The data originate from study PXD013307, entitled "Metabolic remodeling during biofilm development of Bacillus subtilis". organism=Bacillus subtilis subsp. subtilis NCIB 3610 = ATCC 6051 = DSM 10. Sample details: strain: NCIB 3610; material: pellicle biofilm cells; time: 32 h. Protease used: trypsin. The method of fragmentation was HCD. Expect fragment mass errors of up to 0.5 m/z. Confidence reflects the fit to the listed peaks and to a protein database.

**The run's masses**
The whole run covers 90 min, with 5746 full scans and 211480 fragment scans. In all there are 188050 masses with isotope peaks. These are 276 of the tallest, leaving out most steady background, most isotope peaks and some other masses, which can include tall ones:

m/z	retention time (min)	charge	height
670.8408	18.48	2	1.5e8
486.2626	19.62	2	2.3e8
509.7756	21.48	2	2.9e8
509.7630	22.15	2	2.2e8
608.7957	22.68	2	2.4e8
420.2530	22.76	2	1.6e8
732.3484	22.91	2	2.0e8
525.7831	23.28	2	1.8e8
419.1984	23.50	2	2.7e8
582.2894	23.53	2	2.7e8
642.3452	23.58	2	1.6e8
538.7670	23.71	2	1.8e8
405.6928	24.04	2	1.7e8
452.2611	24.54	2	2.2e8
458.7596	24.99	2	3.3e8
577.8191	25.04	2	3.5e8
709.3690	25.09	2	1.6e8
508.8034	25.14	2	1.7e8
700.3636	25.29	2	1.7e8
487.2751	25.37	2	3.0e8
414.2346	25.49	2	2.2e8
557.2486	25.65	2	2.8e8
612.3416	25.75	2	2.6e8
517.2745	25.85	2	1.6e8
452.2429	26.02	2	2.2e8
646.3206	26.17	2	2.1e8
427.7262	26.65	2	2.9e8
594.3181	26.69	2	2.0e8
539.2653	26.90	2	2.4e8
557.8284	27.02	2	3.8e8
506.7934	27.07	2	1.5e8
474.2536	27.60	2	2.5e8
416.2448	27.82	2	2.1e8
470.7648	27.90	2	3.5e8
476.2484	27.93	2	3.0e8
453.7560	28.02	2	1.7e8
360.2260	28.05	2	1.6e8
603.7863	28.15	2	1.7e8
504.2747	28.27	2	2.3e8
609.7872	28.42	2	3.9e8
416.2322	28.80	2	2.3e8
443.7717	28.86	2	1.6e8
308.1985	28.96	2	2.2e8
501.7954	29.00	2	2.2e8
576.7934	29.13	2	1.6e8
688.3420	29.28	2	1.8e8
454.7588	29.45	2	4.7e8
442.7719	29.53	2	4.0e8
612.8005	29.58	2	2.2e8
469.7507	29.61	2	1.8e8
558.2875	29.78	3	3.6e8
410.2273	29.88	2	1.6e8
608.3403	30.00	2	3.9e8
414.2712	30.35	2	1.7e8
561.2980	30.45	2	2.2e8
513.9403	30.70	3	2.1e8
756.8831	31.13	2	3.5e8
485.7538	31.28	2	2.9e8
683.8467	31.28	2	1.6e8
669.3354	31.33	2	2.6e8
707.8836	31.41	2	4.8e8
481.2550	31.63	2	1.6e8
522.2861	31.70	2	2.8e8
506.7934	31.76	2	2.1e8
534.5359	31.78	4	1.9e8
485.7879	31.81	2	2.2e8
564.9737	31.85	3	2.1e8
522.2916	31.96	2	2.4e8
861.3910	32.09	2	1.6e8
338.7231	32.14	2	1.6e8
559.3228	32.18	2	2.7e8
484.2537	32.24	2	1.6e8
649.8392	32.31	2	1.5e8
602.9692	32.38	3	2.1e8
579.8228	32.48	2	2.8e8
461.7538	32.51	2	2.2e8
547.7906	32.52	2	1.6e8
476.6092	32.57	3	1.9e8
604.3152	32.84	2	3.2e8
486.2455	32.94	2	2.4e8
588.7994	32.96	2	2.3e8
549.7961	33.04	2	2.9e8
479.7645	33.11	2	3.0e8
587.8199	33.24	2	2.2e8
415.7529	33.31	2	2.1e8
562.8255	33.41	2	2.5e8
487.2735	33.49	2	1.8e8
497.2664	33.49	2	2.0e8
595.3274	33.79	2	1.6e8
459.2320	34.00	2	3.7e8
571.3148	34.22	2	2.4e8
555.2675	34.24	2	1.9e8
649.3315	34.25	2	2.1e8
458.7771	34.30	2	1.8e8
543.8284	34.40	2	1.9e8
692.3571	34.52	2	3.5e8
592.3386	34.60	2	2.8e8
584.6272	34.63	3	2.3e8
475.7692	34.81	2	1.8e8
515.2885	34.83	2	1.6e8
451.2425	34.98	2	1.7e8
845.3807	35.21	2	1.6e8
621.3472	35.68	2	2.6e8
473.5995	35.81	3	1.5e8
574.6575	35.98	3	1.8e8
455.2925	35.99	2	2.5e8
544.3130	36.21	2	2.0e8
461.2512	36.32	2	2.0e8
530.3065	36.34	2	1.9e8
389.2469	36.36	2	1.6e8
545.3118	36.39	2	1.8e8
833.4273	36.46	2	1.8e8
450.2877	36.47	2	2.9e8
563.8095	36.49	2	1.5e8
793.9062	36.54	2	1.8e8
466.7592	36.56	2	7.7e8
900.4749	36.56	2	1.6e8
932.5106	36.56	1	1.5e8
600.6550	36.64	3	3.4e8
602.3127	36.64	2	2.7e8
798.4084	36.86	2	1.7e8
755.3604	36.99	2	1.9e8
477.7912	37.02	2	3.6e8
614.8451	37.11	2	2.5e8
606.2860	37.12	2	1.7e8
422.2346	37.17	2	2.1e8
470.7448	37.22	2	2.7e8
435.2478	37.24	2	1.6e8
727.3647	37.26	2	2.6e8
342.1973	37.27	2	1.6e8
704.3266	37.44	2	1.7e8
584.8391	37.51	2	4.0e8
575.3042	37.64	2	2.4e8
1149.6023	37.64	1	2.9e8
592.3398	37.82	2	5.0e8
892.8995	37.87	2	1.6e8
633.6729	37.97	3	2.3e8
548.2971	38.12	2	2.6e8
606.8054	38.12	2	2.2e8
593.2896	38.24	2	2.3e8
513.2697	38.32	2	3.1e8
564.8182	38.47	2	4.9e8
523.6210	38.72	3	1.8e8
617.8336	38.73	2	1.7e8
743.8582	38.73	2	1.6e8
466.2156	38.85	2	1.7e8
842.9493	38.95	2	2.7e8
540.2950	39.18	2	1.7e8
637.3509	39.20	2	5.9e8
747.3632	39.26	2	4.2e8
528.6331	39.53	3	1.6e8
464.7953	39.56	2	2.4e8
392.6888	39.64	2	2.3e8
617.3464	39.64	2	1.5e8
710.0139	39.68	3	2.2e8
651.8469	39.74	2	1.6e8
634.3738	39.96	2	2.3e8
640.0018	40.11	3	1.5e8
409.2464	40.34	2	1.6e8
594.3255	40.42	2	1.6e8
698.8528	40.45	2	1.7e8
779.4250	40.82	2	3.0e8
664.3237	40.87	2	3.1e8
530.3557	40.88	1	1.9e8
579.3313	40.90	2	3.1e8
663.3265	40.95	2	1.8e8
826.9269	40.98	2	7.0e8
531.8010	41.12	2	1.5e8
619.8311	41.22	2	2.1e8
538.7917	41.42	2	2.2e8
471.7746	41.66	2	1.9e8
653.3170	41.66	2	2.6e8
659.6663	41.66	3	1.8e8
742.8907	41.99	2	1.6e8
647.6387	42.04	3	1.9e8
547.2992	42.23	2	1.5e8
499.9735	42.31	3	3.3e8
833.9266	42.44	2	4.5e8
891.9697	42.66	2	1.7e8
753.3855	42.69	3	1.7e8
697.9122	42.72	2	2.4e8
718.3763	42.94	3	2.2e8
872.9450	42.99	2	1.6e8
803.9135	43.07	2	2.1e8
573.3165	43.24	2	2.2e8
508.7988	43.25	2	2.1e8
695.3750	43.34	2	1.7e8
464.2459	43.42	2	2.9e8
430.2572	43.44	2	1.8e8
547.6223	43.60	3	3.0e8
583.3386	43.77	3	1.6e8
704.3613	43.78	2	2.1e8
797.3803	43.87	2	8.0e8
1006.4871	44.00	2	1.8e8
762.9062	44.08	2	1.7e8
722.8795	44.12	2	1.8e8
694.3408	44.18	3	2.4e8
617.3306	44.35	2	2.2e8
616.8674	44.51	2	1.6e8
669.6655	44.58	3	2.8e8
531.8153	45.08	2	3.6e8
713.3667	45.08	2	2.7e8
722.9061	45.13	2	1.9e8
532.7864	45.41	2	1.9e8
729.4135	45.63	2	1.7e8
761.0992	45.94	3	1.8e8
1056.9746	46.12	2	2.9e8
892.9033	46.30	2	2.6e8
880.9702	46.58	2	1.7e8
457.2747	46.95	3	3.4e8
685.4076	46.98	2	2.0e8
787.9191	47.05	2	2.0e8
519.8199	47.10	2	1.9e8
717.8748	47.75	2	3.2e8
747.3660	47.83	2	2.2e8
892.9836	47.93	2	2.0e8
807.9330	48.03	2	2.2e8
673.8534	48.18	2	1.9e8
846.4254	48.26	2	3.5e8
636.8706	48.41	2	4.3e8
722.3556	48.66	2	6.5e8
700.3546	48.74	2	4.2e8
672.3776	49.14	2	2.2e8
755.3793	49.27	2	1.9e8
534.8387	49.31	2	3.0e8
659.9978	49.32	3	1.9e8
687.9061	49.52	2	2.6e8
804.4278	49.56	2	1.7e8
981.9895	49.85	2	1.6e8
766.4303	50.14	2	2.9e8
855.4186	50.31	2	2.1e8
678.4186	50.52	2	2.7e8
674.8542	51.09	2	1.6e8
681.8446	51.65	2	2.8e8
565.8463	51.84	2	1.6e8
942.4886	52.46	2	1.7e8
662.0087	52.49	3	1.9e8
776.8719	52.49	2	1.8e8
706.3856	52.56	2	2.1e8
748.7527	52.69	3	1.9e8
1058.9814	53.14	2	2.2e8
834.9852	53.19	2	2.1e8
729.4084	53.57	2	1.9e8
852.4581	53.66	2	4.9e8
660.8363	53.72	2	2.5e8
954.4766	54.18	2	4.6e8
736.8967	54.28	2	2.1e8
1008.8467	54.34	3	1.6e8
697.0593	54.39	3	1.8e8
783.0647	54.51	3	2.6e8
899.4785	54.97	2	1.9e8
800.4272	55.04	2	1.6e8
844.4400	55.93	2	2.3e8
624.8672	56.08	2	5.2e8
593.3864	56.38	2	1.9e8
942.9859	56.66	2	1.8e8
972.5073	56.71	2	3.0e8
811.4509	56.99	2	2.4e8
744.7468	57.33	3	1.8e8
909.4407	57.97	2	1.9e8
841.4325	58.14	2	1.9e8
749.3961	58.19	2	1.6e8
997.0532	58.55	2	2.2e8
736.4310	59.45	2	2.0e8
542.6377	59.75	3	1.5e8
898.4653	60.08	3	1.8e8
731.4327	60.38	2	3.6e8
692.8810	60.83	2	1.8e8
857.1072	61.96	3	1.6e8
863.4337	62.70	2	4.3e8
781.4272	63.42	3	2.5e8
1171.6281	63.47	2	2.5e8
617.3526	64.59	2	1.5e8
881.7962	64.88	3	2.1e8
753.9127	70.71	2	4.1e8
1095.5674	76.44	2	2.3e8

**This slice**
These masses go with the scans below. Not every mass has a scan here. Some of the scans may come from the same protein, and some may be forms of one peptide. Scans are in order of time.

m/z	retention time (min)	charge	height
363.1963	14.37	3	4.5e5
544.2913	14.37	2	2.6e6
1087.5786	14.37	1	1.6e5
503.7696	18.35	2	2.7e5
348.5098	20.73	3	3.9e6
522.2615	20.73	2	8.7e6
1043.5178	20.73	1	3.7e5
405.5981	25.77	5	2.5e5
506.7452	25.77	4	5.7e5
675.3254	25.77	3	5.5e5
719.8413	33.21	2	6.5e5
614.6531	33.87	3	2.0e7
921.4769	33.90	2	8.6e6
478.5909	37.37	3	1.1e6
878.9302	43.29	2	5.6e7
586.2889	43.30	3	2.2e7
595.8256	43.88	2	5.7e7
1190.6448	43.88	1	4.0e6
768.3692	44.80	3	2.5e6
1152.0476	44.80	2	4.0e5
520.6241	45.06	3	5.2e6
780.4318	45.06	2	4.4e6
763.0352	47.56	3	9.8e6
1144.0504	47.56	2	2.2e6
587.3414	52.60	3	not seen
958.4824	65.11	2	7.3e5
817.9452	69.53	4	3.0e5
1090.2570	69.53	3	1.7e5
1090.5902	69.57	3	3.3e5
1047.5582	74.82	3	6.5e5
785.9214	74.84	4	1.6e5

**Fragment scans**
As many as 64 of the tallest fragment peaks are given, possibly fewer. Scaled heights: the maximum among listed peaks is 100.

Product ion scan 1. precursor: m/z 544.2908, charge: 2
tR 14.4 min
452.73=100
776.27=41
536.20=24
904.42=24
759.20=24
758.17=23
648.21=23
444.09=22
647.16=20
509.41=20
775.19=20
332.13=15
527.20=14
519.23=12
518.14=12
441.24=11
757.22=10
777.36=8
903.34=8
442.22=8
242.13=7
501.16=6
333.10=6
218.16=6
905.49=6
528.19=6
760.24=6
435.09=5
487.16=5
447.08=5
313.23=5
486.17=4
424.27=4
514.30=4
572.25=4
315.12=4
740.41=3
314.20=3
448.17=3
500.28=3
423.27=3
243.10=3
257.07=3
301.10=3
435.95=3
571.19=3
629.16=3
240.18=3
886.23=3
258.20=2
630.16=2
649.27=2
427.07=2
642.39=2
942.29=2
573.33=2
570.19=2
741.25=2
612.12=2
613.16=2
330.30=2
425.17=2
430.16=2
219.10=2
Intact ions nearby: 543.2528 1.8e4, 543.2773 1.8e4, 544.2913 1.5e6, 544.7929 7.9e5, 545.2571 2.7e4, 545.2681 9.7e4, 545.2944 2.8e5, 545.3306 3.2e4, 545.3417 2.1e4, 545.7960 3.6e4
Proposed sequence: ALKQEADNAK
Assignment confidence: 0.99
Source protein: Fructosamine deglycase FrlB (frlB, O32157)
Identified fragments:
y2	218.16
b3	313.23
y3	332.13
b4-H2O	423.27
y4-NH3	430.16
b4	441.24
y4	447.08
y8++	452.73
y5-NH3	501.16
y5	518.14
precursor-NH3++	536.20
b5	570.19
y6-H2O	629.16
y6	647.16
y7-H2O	757.22
y7-NH3	758.17
y7	775.19
y8	903.34

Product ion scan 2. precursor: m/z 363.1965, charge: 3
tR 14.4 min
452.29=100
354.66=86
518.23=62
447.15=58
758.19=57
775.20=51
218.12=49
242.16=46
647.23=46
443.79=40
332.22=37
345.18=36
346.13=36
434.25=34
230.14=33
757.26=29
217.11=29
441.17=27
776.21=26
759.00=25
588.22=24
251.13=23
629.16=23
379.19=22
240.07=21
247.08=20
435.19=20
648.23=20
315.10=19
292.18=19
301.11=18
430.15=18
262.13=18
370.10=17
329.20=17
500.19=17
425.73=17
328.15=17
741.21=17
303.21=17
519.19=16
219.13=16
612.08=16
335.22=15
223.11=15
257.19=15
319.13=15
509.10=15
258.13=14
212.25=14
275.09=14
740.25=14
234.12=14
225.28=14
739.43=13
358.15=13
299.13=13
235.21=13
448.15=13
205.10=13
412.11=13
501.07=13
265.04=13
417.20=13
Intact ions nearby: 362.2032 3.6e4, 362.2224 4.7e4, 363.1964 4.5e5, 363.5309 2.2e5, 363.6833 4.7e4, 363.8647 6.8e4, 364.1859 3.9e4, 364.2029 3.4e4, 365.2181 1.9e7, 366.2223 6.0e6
The same neutral mass as scan 1, in a different charge state and at about the same time. The peaks in common include scan 1's b4, y2, y3, y4, y5, y6, y7 and y8++.
Proposed sequence: ALKQEADNAK
Assignment confidence: 0.99
Source protein: Fructosamine deglycase FrlB (frlB, O32157)
Identified fragments:
y2	218.12
y3-NH3 or y6-H2O++	315.10
y3	332.22
y4-NH3	430.15
b4	441.17
y4	447.15
y4 isotope	448.15
y8++	452.29
y5	518.23
y5 isotope	519.19
y6	647.23
y6 isotope	648.23
y7	775.20
y7 isotope	776.21

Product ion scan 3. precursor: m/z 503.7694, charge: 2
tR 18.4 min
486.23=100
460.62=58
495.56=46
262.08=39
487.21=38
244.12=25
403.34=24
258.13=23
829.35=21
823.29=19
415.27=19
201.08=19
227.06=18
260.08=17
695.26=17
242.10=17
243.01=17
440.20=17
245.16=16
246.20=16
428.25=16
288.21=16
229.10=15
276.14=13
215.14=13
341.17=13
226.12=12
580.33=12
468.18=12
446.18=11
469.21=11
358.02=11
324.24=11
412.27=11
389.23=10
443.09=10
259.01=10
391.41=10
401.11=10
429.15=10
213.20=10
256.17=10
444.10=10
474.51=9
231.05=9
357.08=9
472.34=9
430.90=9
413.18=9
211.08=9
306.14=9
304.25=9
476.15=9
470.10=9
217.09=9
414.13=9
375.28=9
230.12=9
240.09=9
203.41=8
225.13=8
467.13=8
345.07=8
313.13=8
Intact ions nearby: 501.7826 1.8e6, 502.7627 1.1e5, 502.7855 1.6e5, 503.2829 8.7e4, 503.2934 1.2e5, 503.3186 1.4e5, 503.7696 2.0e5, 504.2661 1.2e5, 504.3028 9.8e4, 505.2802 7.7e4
Proposed sequence: no peptide assigned

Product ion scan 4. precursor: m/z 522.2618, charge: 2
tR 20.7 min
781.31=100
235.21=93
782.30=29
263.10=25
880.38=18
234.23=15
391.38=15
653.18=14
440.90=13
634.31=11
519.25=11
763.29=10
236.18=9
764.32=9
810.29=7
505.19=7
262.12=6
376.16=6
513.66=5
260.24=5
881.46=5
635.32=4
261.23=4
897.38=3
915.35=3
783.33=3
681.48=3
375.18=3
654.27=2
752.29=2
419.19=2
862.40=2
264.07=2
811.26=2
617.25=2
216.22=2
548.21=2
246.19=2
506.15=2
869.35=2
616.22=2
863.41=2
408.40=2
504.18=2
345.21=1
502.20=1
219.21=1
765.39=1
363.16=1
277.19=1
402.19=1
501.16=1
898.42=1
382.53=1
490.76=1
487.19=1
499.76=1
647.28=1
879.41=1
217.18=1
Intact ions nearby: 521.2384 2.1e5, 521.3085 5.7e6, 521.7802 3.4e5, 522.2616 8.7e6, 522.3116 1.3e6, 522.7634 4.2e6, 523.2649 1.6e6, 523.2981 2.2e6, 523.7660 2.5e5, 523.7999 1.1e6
Proposed sequence: YVFDRESK
Assignment confidence: 0.99
Source protein: Fructosamine deglycase FrlB (frlB, O32157)
Identified fragments:
y2	234.23
a2	235.21
y4++	260.24
b2	263.10
y6++	391.38
y7++	440.90
y4	519.25
y5-NH3	617.25
y5	634.31
y5 isotope	635.32
y6-H2O	763.29
y6	781.31
y6 isotope	782.30
b6	810.29
b6 isotope	811.26
y7-H2O	862.40
y7	880.38
y7 isotope	881.46
b7	897.38
b7 isotope	898.42

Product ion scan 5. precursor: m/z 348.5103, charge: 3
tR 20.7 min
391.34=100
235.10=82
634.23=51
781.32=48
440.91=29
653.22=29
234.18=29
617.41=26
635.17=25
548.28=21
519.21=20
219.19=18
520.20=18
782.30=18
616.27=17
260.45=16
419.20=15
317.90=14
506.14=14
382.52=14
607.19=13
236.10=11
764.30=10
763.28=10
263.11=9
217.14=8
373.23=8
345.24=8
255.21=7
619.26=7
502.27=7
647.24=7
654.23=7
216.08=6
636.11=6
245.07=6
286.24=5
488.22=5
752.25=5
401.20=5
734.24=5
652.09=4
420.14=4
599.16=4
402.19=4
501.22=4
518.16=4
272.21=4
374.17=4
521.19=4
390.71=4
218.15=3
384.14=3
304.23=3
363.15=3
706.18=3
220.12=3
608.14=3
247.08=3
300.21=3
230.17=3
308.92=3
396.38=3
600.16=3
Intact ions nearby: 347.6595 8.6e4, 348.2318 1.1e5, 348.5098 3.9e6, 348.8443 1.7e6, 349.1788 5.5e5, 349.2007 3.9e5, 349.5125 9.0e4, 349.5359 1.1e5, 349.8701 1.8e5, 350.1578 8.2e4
Same neutral mass as scan 4, at another charge and at about the same time. The peaks in common include that scan's b2, y2, y4, y5, y6, y6++ and y7++.
Proposed sequence: YVFDRESK
Assignment confidence: 0.99
Source protein: Fructosamine deglycase FrlB (frlB, O32157)
Identified fragments:
y2-H2O	216.08
y2-NH3	217.14
y2	234.18
a2	235.10
b2-H2O	245.07
b2	263.11
y5++	317.90
y3	363.15
y6++	391.34
y7++	440.91
y4	519.21
y5-H2O	616.27
y5	634.23
y5 isotope	635.17
y6-H2O	763.28
y6-NH3	764.30
y6	781.32
y6 isotope	782.30

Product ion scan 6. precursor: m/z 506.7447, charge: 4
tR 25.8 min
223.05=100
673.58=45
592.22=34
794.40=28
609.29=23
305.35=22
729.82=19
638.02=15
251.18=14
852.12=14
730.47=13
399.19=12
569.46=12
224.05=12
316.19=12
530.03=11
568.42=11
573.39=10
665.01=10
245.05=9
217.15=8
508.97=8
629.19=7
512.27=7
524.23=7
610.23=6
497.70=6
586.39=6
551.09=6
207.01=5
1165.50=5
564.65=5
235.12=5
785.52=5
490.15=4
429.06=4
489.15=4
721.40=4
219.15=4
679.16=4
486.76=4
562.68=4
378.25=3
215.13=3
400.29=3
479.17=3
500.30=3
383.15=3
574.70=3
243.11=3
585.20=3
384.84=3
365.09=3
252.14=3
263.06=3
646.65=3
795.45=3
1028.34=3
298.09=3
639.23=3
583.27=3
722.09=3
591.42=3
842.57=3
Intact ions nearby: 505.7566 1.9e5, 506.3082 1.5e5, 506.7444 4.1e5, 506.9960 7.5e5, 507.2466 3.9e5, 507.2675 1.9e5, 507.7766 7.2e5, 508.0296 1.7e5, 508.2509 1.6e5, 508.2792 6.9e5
Proposed sequence: SYADELAEERNHPLSHR
Assignment confidence: 0.99
Source protein: Fructosamine deglycase FrlB (frlB, O32157)
Identified fragments:
a2	223.05
b2	251.18
y5++	305.35
y3	399.19
y3 isotope	400.29
y8++	508.97
y4	512.27
y13+++	530.03
y14+++	568.42
y9++	573.39
y15+++	592.22
y5	609.29
y5 isotope	610.23
y10++	638.02
y11++	673.58
b6	679.16
y12++	729.82
y13++	794.40
y14++	852.12

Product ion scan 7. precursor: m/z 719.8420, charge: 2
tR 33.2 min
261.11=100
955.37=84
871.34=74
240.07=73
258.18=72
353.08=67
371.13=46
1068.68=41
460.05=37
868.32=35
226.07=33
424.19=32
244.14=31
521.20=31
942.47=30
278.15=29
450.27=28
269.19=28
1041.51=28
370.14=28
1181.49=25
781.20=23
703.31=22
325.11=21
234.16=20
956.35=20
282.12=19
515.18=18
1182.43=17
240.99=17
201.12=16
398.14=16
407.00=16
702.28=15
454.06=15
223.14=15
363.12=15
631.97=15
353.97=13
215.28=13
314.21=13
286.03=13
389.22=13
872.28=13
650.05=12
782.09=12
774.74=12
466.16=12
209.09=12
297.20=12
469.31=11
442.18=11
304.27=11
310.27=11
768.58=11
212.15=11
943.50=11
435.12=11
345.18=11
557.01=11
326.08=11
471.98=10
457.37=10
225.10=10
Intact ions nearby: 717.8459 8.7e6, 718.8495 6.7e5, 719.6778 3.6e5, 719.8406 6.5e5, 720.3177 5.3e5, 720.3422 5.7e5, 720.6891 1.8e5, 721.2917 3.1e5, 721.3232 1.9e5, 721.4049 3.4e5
Proposed sequence: EQLLSSMEASESK
Assignment confidence: 0.99
Source protein: Magnesium transporter MgtE (mgtE, O34442)
Identified fragments:
y2	234.16
b2-H2O	240.07
b2	258.18
y3-H2O	345.18
b3-H2O	353.08
b3-H2O isotope	353.97
y3	363.12
b3	371.13
y4	450.27
b4-H2O	466.16
y5	521.20
y7	781.20
y7 isotope	782.09
y8	868.32
y9	955.37
y9 isotope	956.35
y11	1181.49
y11 isotope	1182.43

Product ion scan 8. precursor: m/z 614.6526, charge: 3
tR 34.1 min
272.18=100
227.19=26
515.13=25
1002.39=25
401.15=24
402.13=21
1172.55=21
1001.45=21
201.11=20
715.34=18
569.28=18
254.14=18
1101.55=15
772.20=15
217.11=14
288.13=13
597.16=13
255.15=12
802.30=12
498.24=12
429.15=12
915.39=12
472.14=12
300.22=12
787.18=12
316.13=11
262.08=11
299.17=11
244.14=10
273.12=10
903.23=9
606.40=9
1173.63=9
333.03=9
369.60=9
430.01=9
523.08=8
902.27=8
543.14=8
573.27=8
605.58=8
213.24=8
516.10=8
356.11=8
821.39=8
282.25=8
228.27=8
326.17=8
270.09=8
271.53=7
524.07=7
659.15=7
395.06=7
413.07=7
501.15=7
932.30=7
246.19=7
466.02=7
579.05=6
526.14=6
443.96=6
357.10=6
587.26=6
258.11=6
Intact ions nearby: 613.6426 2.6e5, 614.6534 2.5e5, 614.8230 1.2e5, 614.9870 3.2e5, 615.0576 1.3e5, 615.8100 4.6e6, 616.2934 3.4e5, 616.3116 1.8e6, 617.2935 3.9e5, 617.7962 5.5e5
Proposed sequence: SLVILC(+57.02)SHSGNTPETVK
Assignment confidence: 0.99
Source protein: Fructosamine deglycase FrlB (frlB, O32157)
Identified fragments:
b2	201.11
y2	246.19
a3	272.18
b3-H2O	282.25
b3	300.22
y14+++	515.13
y5	573.27
y11++	579.05
y12++	659.15
y13++	715.34
y14++	772.20
y15++	821.39
y9	932.30

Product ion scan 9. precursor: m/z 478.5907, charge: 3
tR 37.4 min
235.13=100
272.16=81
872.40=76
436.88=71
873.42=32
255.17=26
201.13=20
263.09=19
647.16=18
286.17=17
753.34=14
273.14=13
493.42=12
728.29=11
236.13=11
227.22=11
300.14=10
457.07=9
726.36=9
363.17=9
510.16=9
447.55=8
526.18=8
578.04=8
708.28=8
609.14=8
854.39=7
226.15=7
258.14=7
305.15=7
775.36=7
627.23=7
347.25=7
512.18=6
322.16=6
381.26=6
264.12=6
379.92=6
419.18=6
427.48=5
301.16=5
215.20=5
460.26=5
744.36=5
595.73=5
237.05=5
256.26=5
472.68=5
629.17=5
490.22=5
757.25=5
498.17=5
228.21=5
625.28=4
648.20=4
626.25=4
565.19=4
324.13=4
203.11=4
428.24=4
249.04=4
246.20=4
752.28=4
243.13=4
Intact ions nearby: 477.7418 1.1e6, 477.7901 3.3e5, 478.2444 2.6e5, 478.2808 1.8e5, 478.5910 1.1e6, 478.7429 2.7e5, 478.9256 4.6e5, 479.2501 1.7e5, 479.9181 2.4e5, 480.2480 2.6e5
Proposed sequence: YVWIPQHYTVK
Assignment confidence: 0.99
Source protein: Magnesium transporter MgtE (mgtE, O34442)
Identified fragments:
a2	235.13
y2	246.20
b2	263.09
y5++	324.13
y3	347.25
y7++	436.88
y8++	493.42
y4	510.16
y5	647.16
y5 isotope	648.20
y6	775.36
y7	872.40
y7 isotope	873.42

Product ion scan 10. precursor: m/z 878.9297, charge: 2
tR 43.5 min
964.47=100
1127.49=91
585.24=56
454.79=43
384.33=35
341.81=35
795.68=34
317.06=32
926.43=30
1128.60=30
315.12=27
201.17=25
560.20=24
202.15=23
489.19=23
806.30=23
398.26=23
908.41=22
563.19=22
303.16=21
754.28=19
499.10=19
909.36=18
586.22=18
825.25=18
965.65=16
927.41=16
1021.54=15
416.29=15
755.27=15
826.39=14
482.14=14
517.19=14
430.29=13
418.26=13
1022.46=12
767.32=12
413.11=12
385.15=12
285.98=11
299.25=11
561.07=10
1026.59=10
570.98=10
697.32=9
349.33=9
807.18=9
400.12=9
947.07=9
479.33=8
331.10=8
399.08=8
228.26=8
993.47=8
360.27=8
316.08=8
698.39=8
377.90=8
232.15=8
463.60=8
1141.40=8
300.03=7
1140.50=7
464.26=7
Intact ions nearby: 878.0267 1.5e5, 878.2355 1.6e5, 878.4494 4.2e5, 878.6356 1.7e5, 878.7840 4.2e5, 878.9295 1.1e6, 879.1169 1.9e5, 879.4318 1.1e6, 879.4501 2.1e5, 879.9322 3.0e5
Proposed sequence: SINSDLYSANEFIQR
Assignment confidence: 0.99
Source protein: Fructosamine deglycase FrlB (frlB, O32157)
Identified fragments:
b2	201.17
y2	303.16
b3	315.12
y3-H2O	398.26
y3-H2O isotope	399.08
y3	416.29
a5	489.19
b5-H2O	499.10
b5	517.19
y4	563.19
y6	806.30
y6 isotope	807.18
y8	964.47
y8 isotope	965.65
y9	1127.49
y9 isotope	1128.60

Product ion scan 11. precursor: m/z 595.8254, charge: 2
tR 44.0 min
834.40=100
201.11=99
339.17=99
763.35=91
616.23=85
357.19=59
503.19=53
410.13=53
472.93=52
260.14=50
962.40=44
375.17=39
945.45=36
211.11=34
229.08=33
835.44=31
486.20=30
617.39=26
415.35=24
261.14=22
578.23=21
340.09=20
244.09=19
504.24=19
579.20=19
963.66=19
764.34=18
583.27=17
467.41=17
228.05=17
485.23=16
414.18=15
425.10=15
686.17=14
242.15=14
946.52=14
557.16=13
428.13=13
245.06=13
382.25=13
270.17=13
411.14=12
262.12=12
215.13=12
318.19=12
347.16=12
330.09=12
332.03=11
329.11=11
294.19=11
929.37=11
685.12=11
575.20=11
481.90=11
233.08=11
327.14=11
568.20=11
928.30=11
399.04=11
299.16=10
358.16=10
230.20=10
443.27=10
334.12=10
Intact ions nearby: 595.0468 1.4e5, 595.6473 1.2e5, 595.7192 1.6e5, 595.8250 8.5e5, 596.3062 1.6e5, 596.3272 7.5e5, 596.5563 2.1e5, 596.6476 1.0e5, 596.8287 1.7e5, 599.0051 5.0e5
Proposed sequence: EVQAFLQDLK
Assignment confidence: 0.99
Source protein: Fructosamine deglycase FrlB (frlB, O32157)
Identified fragments:
a2	201.11
b2-H2O	211.11
b2	229.08
y2-H2O	242.15
y2	260.14
a3	329.11
b3-H2O	339.17
b3	357.19
y3	375.17
y6++	382.25
b4-H2O	410.13
b4	428.13
y8++	481.90
y4-H2O	485.23
y4-NH3	486.20
y4	503.19
y4 isotope	504.24
b5-H2O	557.16
b5	575.20
y5	616.23
y5 isotope	617.39
y6	763.35
y6 isotope	764.34
y7	834.40
y7 isotope	835.44
y8	962.40

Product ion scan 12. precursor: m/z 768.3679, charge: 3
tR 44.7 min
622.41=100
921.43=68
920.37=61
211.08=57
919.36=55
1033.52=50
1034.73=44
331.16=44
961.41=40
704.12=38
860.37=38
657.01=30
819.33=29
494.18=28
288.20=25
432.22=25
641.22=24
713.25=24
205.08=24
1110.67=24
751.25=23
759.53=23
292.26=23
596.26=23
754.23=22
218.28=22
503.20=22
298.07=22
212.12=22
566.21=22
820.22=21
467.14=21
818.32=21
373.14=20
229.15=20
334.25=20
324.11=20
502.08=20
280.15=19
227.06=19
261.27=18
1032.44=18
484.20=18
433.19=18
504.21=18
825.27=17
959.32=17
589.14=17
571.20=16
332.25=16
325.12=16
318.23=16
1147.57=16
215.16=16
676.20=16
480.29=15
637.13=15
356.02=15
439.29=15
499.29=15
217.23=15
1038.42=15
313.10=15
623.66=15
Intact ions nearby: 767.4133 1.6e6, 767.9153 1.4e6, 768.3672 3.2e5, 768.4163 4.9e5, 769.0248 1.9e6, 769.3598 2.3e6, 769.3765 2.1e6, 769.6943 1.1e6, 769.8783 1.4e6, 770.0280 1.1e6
Proposed sequence: TIDHVFFVAC(+57.02)GGSSAIM(+15.99)YPSK
Assignment confidence: 0.99
Source protein: Fructosamine deglycase FrlB (frlB, O32157)
Identified fragments:
b2	215.16
y3-H2O or b3-NH3	313.10
y3	331.16
b4	467.14
b8++	480.29
y4	494.18
b5	566.21
b10++	596.26
y12++	637.13
y5	641.22
b6	713.25
y6	754.23
y7	825.27
b7	860.37
y17++	919.36

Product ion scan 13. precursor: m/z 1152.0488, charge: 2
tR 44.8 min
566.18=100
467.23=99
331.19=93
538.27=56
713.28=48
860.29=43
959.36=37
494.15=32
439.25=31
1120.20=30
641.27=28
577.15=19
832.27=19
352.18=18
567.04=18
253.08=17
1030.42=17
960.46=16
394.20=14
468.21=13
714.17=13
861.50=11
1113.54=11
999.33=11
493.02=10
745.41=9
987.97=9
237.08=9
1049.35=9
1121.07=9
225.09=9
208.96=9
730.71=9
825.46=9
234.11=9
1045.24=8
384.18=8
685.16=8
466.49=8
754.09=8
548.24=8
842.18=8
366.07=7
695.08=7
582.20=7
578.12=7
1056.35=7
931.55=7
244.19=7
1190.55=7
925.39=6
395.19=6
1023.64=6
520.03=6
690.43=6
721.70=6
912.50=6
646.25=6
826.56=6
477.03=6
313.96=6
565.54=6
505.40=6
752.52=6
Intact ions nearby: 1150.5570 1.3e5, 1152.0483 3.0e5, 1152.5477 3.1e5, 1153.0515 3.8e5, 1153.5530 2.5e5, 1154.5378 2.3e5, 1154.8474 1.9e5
The same neutral mass as scan 12, at another charge and at about the same time. Shared peaks include scan 12's b4, b5, b6, b7, y3, y4, y5 and y7.
Proposed sequence: TIDHVFFVAC(+57.02)GGSSAIM(+15.99)YPSK
Assignment confidence: 0.99
Source protein: Fructosamine deglycase FrlB (frlB, O32157)
Identified fragments:
y2	234.11
y3	331.19
b4	467.23
b4 isotope	468.21
y4-NH3	477.03
y4	494.15
a5	538.27
b5	566.18
b5 isotope	567.04
y5	641.27
b6	713.28
b6 isotope	714.17
y7	825.46
y7 isotope	826.56
a7 or b16++	832.27
b7-H2O	842.18
b7	860.29
y8	912.50
b8	959.36
b8 isotope	960.46
y9	999.33
b9	1030.42
y10	1056.35
y11	1113.54
b10	1190.55

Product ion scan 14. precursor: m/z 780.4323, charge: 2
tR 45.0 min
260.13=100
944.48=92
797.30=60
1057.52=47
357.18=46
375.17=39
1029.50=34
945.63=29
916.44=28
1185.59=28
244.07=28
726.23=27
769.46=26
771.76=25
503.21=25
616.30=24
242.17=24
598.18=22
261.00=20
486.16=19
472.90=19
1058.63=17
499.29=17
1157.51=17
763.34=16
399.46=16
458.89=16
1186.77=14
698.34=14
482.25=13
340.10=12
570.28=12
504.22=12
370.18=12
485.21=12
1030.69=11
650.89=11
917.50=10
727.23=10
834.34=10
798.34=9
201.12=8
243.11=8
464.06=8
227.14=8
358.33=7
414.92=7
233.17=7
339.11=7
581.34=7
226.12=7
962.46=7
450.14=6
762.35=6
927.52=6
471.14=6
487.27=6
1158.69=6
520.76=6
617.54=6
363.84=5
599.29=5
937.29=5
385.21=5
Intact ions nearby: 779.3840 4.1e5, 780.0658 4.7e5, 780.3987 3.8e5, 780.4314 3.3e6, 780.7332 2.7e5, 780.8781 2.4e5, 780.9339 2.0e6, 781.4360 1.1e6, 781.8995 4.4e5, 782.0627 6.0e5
Compared with scan 11, the neutral mass is about 369.21 Da heavier. Shared peaks include scan 11's y2, y3, y4, y5, y6, y7 and y8. Moved by the same mass: scan 11's b2 to 598.18 (b5 here), b3 to 726.23 (b6 here), b4 to 797.30 (b7 here), b5 to 944.48 (b8 here).
Proposed sequence: VNREVQAFLQDLK
Assignment confidence: 0.99
Source protein: Fructosamine deglycase FrlB (frlB, O32157)
Identified fragments:
y2-H2O	242.17
y2	260.13
y3-H2O	357.18
y3-H2O isotope	358.33
b3	370.18
y3	375.17
a4	471.14
b8++ or y8-H2O++	472.90
b4-NH3 or y8++	482.25
y4-H2O	485.21
y4-NH3	486.16
y4-NH3 isotope	487.27
b4	499.29
y4	503.21
a5	570.28
b5-NH3	581.34
b5	598.18
y5	616.30
b11++	650.89
a6 or b12-H2O++	698.34
b6	726.23
b6 isotope	727.23
y6	763.34
b7	797.30
b7 isotope	798.34
y7	834.34
a8	916.44
b8-NH3	927.52
b8	944.48
b8 isotope	945.63
y8	962.46
a9	1029.50
b9	1057.52
b9 isotope	1058.63
b10	1185.59
b10 isotope	1186.77

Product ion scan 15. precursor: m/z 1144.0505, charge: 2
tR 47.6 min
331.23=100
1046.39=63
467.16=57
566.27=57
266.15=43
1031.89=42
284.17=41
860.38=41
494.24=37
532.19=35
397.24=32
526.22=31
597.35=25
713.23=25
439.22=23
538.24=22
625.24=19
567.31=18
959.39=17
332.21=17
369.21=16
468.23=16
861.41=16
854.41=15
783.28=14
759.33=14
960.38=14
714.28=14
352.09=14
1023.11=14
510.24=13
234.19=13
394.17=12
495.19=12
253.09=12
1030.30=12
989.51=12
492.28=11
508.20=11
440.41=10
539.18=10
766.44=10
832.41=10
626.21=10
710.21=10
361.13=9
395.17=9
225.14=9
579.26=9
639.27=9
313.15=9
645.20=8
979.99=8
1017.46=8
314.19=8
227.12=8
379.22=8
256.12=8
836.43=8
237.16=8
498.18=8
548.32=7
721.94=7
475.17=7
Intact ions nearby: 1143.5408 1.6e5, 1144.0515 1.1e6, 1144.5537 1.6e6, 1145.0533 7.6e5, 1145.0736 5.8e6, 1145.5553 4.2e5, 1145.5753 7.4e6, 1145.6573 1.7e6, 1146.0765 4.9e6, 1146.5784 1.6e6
Relative to scan 12, the neutral mass is about 16.00 Da lighter. The peaks in common include scan 12's b4, b5, b6, b7, y3 and y4. Shifted by that mass: that scan's y5 to 625.24.
Proposed sequence: TIDHVFFVAC(+57.02)GGSSAIMYPSK
Assignment confidence: 0.99
Source protein: Fructosamine deglycase FrlB (frlB, O32157)
Identified fragments:
y2	234.19
y3-H2O	313.15
y3	331.23
a4	439.22
b4	467.16
b4 isotope	468.23
y4	494.24
y4 isotope	495.19
a5	538.24
b5-H2O	548.32
b5	566.27
b5 isotope	567.31
y5	625.24
y5 isotope	626.21
b6	713.23
b6 isotope	714.28
a7	832.41
b7	860.38
b7 isotope	861.41
b8	959.39

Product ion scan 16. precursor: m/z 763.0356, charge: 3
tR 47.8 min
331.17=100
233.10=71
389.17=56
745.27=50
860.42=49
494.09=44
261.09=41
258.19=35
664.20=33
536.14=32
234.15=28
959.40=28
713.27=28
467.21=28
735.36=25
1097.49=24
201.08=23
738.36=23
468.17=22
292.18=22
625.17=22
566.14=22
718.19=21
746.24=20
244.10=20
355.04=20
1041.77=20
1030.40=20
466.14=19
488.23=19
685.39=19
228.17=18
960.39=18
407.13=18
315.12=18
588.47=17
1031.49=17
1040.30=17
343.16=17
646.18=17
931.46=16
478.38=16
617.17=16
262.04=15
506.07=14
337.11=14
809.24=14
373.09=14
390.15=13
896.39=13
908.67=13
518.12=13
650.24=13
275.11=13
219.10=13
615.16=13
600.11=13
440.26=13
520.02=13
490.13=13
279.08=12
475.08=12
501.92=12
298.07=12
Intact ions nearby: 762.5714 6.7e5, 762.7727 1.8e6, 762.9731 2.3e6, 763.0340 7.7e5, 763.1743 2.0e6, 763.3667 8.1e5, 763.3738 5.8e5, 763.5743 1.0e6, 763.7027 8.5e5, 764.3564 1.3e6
The same neutral mass as scan 15, at another charge and at about the same time. Shared peaks include that scan's b4, b6, b7, b8, y3, y4 and y5.
Proposed sequence: TIDHVFFVAC(+57.02)GGSSAIMYPSK
Assignment confidence: 0.99
Source protein: Fructosamine deglycase FrlB (frlB, O32157)
Identified fragments:
y3	331.17
b4	467.21
y4	494.09
y5	625.17
b6	713.27
y6	738.36
y7	809.24
b7	860.42
y8	896.39
a8	931.46
b8	959.40
b8 isotope	960.39
b9	1030.40
y11	1097.49

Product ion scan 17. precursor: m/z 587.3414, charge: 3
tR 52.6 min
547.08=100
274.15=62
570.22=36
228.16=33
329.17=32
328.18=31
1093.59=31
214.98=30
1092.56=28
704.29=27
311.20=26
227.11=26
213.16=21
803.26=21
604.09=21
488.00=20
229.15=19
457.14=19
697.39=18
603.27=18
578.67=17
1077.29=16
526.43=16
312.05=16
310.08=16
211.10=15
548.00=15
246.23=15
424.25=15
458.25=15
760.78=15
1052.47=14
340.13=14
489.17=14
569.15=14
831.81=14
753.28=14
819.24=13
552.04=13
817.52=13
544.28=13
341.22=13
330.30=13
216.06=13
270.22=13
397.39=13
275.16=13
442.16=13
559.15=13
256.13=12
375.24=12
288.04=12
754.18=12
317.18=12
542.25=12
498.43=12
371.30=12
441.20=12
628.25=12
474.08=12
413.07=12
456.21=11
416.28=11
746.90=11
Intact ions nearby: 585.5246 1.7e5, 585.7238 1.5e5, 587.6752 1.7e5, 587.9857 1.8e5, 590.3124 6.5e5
Proposed sequence: LNTLLLPELNIHDVR
Assignment confidence: 0.99
Source protein: Phage-like element PBSX protein XkdE (xkdE, P54325)
Identified fragments:
b2-NH3	211.10
b2	228.16
y2-H2O	256.13
y2	274.15
b3-H2O	311.20
b3	329.17
b4-H2O	424.25
b4	442.16
y8++	498.43
y9++	547.08
y10++	603.27
y6	753.28
y9	1092.56

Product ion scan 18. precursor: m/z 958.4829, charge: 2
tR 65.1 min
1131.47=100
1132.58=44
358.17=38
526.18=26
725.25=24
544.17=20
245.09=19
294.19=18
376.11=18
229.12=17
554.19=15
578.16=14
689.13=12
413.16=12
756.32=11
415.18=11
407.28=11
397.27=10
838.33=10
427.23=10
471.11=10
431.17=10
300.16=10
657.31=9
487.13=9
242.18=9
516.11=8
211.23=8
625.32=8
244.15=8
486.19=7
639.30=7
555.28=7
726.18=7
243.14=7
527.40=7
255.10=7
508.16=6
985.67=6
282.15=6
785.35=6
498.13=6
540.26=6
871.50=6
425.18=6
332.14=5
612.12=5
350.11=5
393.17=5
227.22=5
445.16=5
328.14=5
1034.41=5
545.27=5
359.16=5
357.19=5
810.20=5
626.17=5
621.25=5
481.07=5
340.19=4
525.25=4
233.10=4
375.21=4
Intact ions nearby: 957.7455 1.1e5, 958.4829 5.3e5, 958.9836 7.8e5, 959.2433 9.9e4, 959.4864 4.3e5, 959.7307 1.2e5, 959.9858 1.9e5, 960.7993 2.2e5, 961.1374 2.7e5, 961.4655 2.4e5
Proposed sequence: SVIDELQPYDMAFIFK
Assignment confidence: 0.99
Source protein: Magnesium transporter MgtE (mgtE, O34442)
Identified fragments:
b3-H2O	282.15
y2	294.19
b3	300.16
b4-H2O	397.27
y3	407.28
b4	415.18
a5	516.11
b5-H2O	526.18
b5	544.17
b5 isotope	545.27
y4	554.19
y4 isotope	555.28
y5	625.32
b6-H2O	639.30
b6	657.31
y6	756.32
b7	785.35
y7	871.50
y8	1034.41
y9	1131.47
y9 isotope	1132.58

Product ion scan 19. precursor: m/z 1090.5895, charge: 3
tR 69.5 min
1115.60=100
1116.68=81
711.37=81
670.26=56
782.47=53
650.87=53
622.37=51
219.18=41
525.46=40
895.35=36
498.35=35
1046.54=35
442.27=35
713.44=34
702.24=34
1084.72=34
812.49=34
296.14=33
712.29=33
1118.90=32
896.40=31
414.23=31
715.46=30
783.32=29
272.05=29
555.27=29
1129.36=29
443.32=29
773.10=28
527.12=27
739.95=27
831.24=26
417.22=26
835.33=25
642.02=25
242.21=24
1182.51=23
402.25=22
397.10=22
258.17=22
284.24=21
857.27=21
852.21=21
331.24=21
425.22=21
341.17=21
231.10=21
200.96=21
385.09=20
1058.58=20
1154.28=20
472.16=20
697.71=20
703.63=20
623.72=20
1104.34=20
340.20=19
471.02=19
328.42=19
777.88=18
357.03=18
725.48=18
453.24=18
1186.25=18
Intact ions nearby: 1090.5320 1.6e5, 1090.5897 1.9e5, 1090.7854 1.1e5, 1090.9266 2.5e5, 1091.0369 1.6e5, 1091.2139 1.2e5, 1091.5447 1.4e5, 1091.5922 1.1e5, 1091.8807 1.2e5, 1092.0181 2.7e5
Proposed sequence: KLTVLDAASYDFTAIDDSVKGYLAPLVLNR isolated at M+1
Assignment confidence: 0.99
Source protein: Fructosamine deglycase FrlB (frlB, O32157)
Identified fragments:
b2	242.21
y2-NH3	272.05
y3	402.25
b4-NH3	425.22
b4	442.27
b5	555.27
y11++	622.37
b6	670.26
y6	711.37
y6 isotope	712.29
b13++ or a7	713.44
y13++	715.46
y14++	773.10
y7	782.47
y7 isotope	783.32
b8	812.49
y8	895.35
y19++	1046.54
y9	1058.58
y20++	1104.34
y10	1115.60
y10 isotope	1116.68

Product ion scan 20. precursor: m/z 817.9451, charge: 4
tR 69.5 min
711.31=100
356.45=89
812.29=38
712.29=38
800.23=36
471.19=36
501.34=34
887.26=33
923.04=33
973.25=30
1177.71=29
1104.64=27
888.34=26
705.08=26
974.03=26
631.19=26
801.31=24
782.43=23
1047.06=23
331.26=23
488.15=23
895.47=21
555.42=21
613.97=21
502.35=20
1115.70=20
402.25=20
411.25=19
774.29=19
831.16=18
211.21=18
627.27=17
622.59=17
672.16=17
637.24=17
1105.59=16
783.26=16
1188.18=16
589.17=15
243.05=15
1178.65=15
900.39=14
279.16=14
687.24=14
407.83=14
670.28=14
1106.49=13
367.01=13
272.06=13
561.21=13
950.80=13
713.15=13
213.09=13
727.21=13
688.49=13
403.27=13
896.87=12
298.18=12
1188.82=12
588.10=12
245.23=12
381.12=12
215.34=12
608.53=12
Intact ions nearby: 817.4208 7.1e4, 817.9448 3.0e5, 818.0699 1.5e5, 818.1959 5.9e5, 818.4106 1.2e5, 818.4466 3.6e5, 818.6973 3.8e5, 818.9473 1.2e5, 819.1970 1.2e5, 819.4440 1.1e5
Proposed sequence: KLTVLDAASYDFTAIDDSVKGYLAPLVLNR
Assignment confidence: 0.99
Source protein: Fructosamine deglycase FrlB (frlB, O32157)
Identified fragments:
y2-NH3	272.06
y6++	356.45
y3	402.25
y4	501.34
b5	555.42
b11++	589.17
y11++	622.59
b6	670.28
y6	711.31
y6 isotope	712.29
y7	782.43
b8	812.29
y16++	887.26
y8	895.47
y18++	973.25
y10	1115.70
b11	1177.71
b11 isotope	1178.65

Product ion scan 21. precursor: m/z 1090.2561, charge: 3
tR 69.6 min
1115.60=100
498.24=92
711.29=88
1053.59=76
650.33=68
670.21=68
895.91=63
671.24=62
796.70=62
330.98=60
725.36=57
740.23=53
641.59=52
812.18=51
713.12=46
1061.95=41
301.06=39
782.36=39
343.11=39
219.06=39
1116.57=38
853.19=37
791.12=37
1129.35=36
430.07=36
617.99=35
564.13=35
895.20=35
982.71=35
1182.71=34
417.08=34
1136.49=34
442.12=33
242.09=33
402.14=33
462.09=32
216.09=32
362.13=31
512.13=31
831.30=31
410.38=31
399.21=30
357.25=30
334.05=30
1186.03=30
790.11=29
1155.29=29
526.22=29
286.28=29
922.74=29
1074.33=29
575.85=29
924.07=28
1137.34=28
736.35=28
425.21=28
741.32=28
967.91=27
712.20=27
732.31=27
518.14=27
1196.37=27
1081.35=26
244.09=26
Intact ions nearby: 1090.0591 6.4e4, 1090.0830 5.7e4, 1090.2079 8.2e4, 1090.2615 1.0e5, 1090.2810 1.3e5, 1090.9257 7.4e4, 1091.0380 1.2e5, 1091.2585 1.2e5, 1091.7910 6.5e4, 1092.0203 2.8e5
The same neutral mass as scan 20, at another charge and at about the same time. Shared peaks include that scan's b6, b8, y3, y6, y7 and y10.
Proposed sequence: KLTVLDAASYDFTAIDDSVKGYLAPLVLNR
Assignment confidence: 0.90
Source protein: Fructosamine deglycase FrlB (frlB, O32157)
Identified fragments:
b2	242.09
b3	343.11
y3	402.14
b4-NH3	425.21
b4	442.12
b6	670.21
y6	711.29
y6 isotope	712.20
y20+++	736.35
y7	782.36
b8	812.18
y17++	922.74
y10	1115.60
y10 isotope	1116.57
y21++	1186.03

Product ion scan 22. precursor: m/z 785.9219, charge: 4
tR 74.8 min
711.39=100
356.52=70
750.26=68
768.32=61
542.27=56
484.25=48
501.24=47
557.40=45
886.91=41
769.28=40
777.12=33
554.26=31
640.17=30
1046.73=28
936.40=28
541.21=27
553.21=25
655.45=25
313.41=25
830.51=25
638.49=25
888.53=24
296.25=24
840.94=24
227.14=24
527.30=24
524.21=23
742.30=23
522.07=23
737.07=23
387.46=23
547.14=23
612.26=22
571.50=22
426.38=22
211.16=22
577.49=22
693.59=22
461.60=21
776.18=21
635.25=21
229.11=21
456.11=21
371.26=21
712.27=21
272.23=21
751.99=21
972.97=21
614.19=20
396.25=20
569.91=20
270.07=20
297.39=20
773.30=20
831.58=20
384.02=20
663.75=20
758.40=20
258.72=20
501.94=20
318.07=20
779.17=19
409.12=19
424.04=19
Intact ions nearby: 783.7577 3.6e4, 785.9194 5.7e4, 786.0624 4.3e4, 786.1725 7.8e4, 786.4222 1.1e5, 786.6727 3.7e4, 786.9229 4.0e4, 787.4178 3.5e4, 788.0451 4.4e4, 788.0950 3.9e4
Relative to scan 20, this peptide measures about 128.09 Da lighter. Shared peaks include scan 20's y4, y6, y6++, y16++ and y18++. Shifted by that mass: that scan's b6 to 542.27 (b5 here).
Proposed sequence: LTVLDAASYDFTAIDDSVKGYLAPLVLNR
Assignment confidence: 0.90
Source protein: Fructosamine deglycase FrlB (frlB, O32157)
Identified fragments:
y6++	356.52
y4	501.24
b5-H2O	524.21
b5	542.27
y15+++	554.26
y5	614.19
y6	711.39
y6 isotope	712.27
y14++	773.30
y15++	830.51
y16++	886.91
y18++	972.97
y19++	1046.73

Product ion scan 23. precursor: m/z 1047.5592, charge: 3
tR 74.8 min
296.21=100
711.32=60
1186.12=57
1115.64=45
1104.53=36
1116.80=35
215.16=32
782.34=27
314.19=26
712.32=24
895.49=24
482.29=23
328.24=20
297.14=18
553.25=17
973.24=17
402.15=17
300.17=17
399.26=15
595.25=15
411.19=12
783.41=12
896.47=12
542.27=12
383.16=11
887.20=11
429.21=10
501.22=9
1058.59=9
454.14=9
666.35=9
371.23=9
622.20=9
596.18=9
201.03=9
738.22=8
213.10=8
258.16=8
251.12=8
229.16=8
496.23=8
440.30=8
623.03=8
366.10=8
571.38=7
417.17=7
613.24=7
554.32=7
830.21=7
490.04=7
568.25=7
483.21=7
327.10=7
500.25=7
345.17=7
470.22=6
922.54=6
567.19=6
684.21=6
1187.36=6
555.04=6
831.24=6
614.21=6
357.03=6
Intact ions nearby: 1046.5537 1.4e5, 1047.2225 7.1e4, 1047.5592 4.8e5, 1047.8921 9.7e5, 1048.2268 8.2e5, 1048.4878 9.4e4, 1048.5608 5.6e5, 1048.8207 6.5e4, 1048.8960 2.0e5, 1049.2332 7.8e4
Same neutral mass as scan 22, in a different charge state and at about the same time. Recurring here: that scan's b5, y4, y6, y16++ and y18++.
Proposed sequence: LTVLDAASYDFTAIDDSVKGYLAPLVLNR
Assignment confidence: 0.99
Source protein: Fructosamine deglycase FrlB (frlB, O32157)
Identified fragments:
b2	215.16
y4++	251.12
b3-H2O	296.21
b3	314.19
a4	399.26
y3	402.15
y4	501.22
b5	542.27
b6-H2O	595.25
b6	613.24
b7-H2O	666.35
b7	684.21
y6	711.32
y6 isotope	712.32
y7	782.34
y7 isotope	783.41
y16++	887.20
y8	895.49
y8 isotope	896.47
y17++	922.54
y18++	973.24
y9	1058.59
y20++	1104.53
y10	1115.64
y10 isotope	1116.80
y21++	1186.12

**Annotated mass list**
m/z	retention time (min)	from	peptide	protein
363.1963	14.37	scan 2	ALKQEADNAK	frlB
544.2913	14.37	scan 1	ALKQEADNAK	frlB
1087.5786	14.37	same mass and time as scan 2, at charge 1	ALKQEADNAK	frlB
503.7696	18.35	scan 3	not assigned	-
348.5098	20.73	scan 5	YVFDRESK	frlB
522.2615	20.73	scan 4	YVFDRESK	frlB
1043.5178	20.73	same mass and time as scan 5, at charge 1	YVFDRESK	frlB
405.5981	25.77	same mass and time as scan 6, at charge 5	SYADELAEERNHPLSHR	frlB
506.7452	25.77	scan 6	SYADELAEERNHPLSHR	frlB
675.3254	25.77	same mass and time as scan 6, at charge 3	SYADELAEERNHPLSHR	frlB
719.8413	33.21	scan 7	EQLLSSMEASESK	mgtE
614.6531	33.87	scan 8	SLVILC(+57.02)SHSGNTPETVK	frlB
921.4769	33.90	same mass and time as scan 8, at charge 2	SLVILC(+57.02)SHSGNTPETVK	frlB
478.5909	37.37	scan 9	YVWIPQHYTVK	mgtE
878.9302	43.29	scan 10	SINSDLYSANEFIQR	frlB
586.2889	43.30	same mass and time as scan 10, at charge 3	SINSDLYSANEFIQR	frlB
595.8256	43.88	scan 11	EVQAFLQDLK	frlB
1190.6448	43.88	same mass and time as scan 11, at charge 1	EVQAFLQDLK	frlB
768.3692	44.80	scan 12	TIDHVFFVAC(+57.02)GGSSAIM(+15.99)YPSK	frlB
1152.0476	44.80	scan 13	TIDHVFFVAC(+57.02)GGSSAIM(+15.99)YPSK	frlB
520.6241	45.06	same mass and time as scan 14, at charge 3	VNREVQAFLQDLK	frlB
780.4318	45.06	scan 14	VNREVQAFLQDLK	frlB
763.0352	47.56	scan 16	TIDHVFFVAC(+57.02)GGSSAIMYPSK	frlB
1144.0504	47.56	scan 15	TIDHVFFVAC(+57.02)GGSSAIMYPSK	frlB
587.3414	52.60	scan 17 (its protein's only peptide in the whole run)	LNTLLLPELNIHDVR	xkdE (rests on one peptide)
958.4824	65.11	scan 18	SVIDELQPYDMAFIFK	mgtE
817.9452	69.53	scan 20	KLTVLDAASYDFTAIDDSVKGYLAPLVLNR	frlB
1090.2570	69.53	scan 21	KLTVLDAASYDFTAIDDSVKGYLAPLVLNR	frlB
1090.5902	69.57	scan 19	KLTVLDAASYDFTAIDDSVKGYLAPLVLNR isolated at M+1	frlB
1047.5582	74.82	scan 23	LTVLDAASYDFTAIDDSVKGYLAPLVLNR	frlB
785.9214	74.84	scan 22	LTVLDAASYDFTAIDDSVKGYLAPLVLNR	frlB

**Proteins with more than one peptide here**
- Scans 1, 2, 4, 5, 6, 8, 10, 11, 12, 13, 14, 15, 16, 19, 20, 21, 22 and 23: 10 peptides of Fructosamine deglycase FrlB (frlB, O32157). These scans cover residues 8-20, 23-66, 75-91, 174-183, 271-300 and 304-320 of its 328 residues.
- Scans 7, 9 and 18: 3 peptides of Magnesium transporter MgtE (mgtE, O34442). These scans cover residues 28-43, 111-123 and 144-154 of its 451 residues.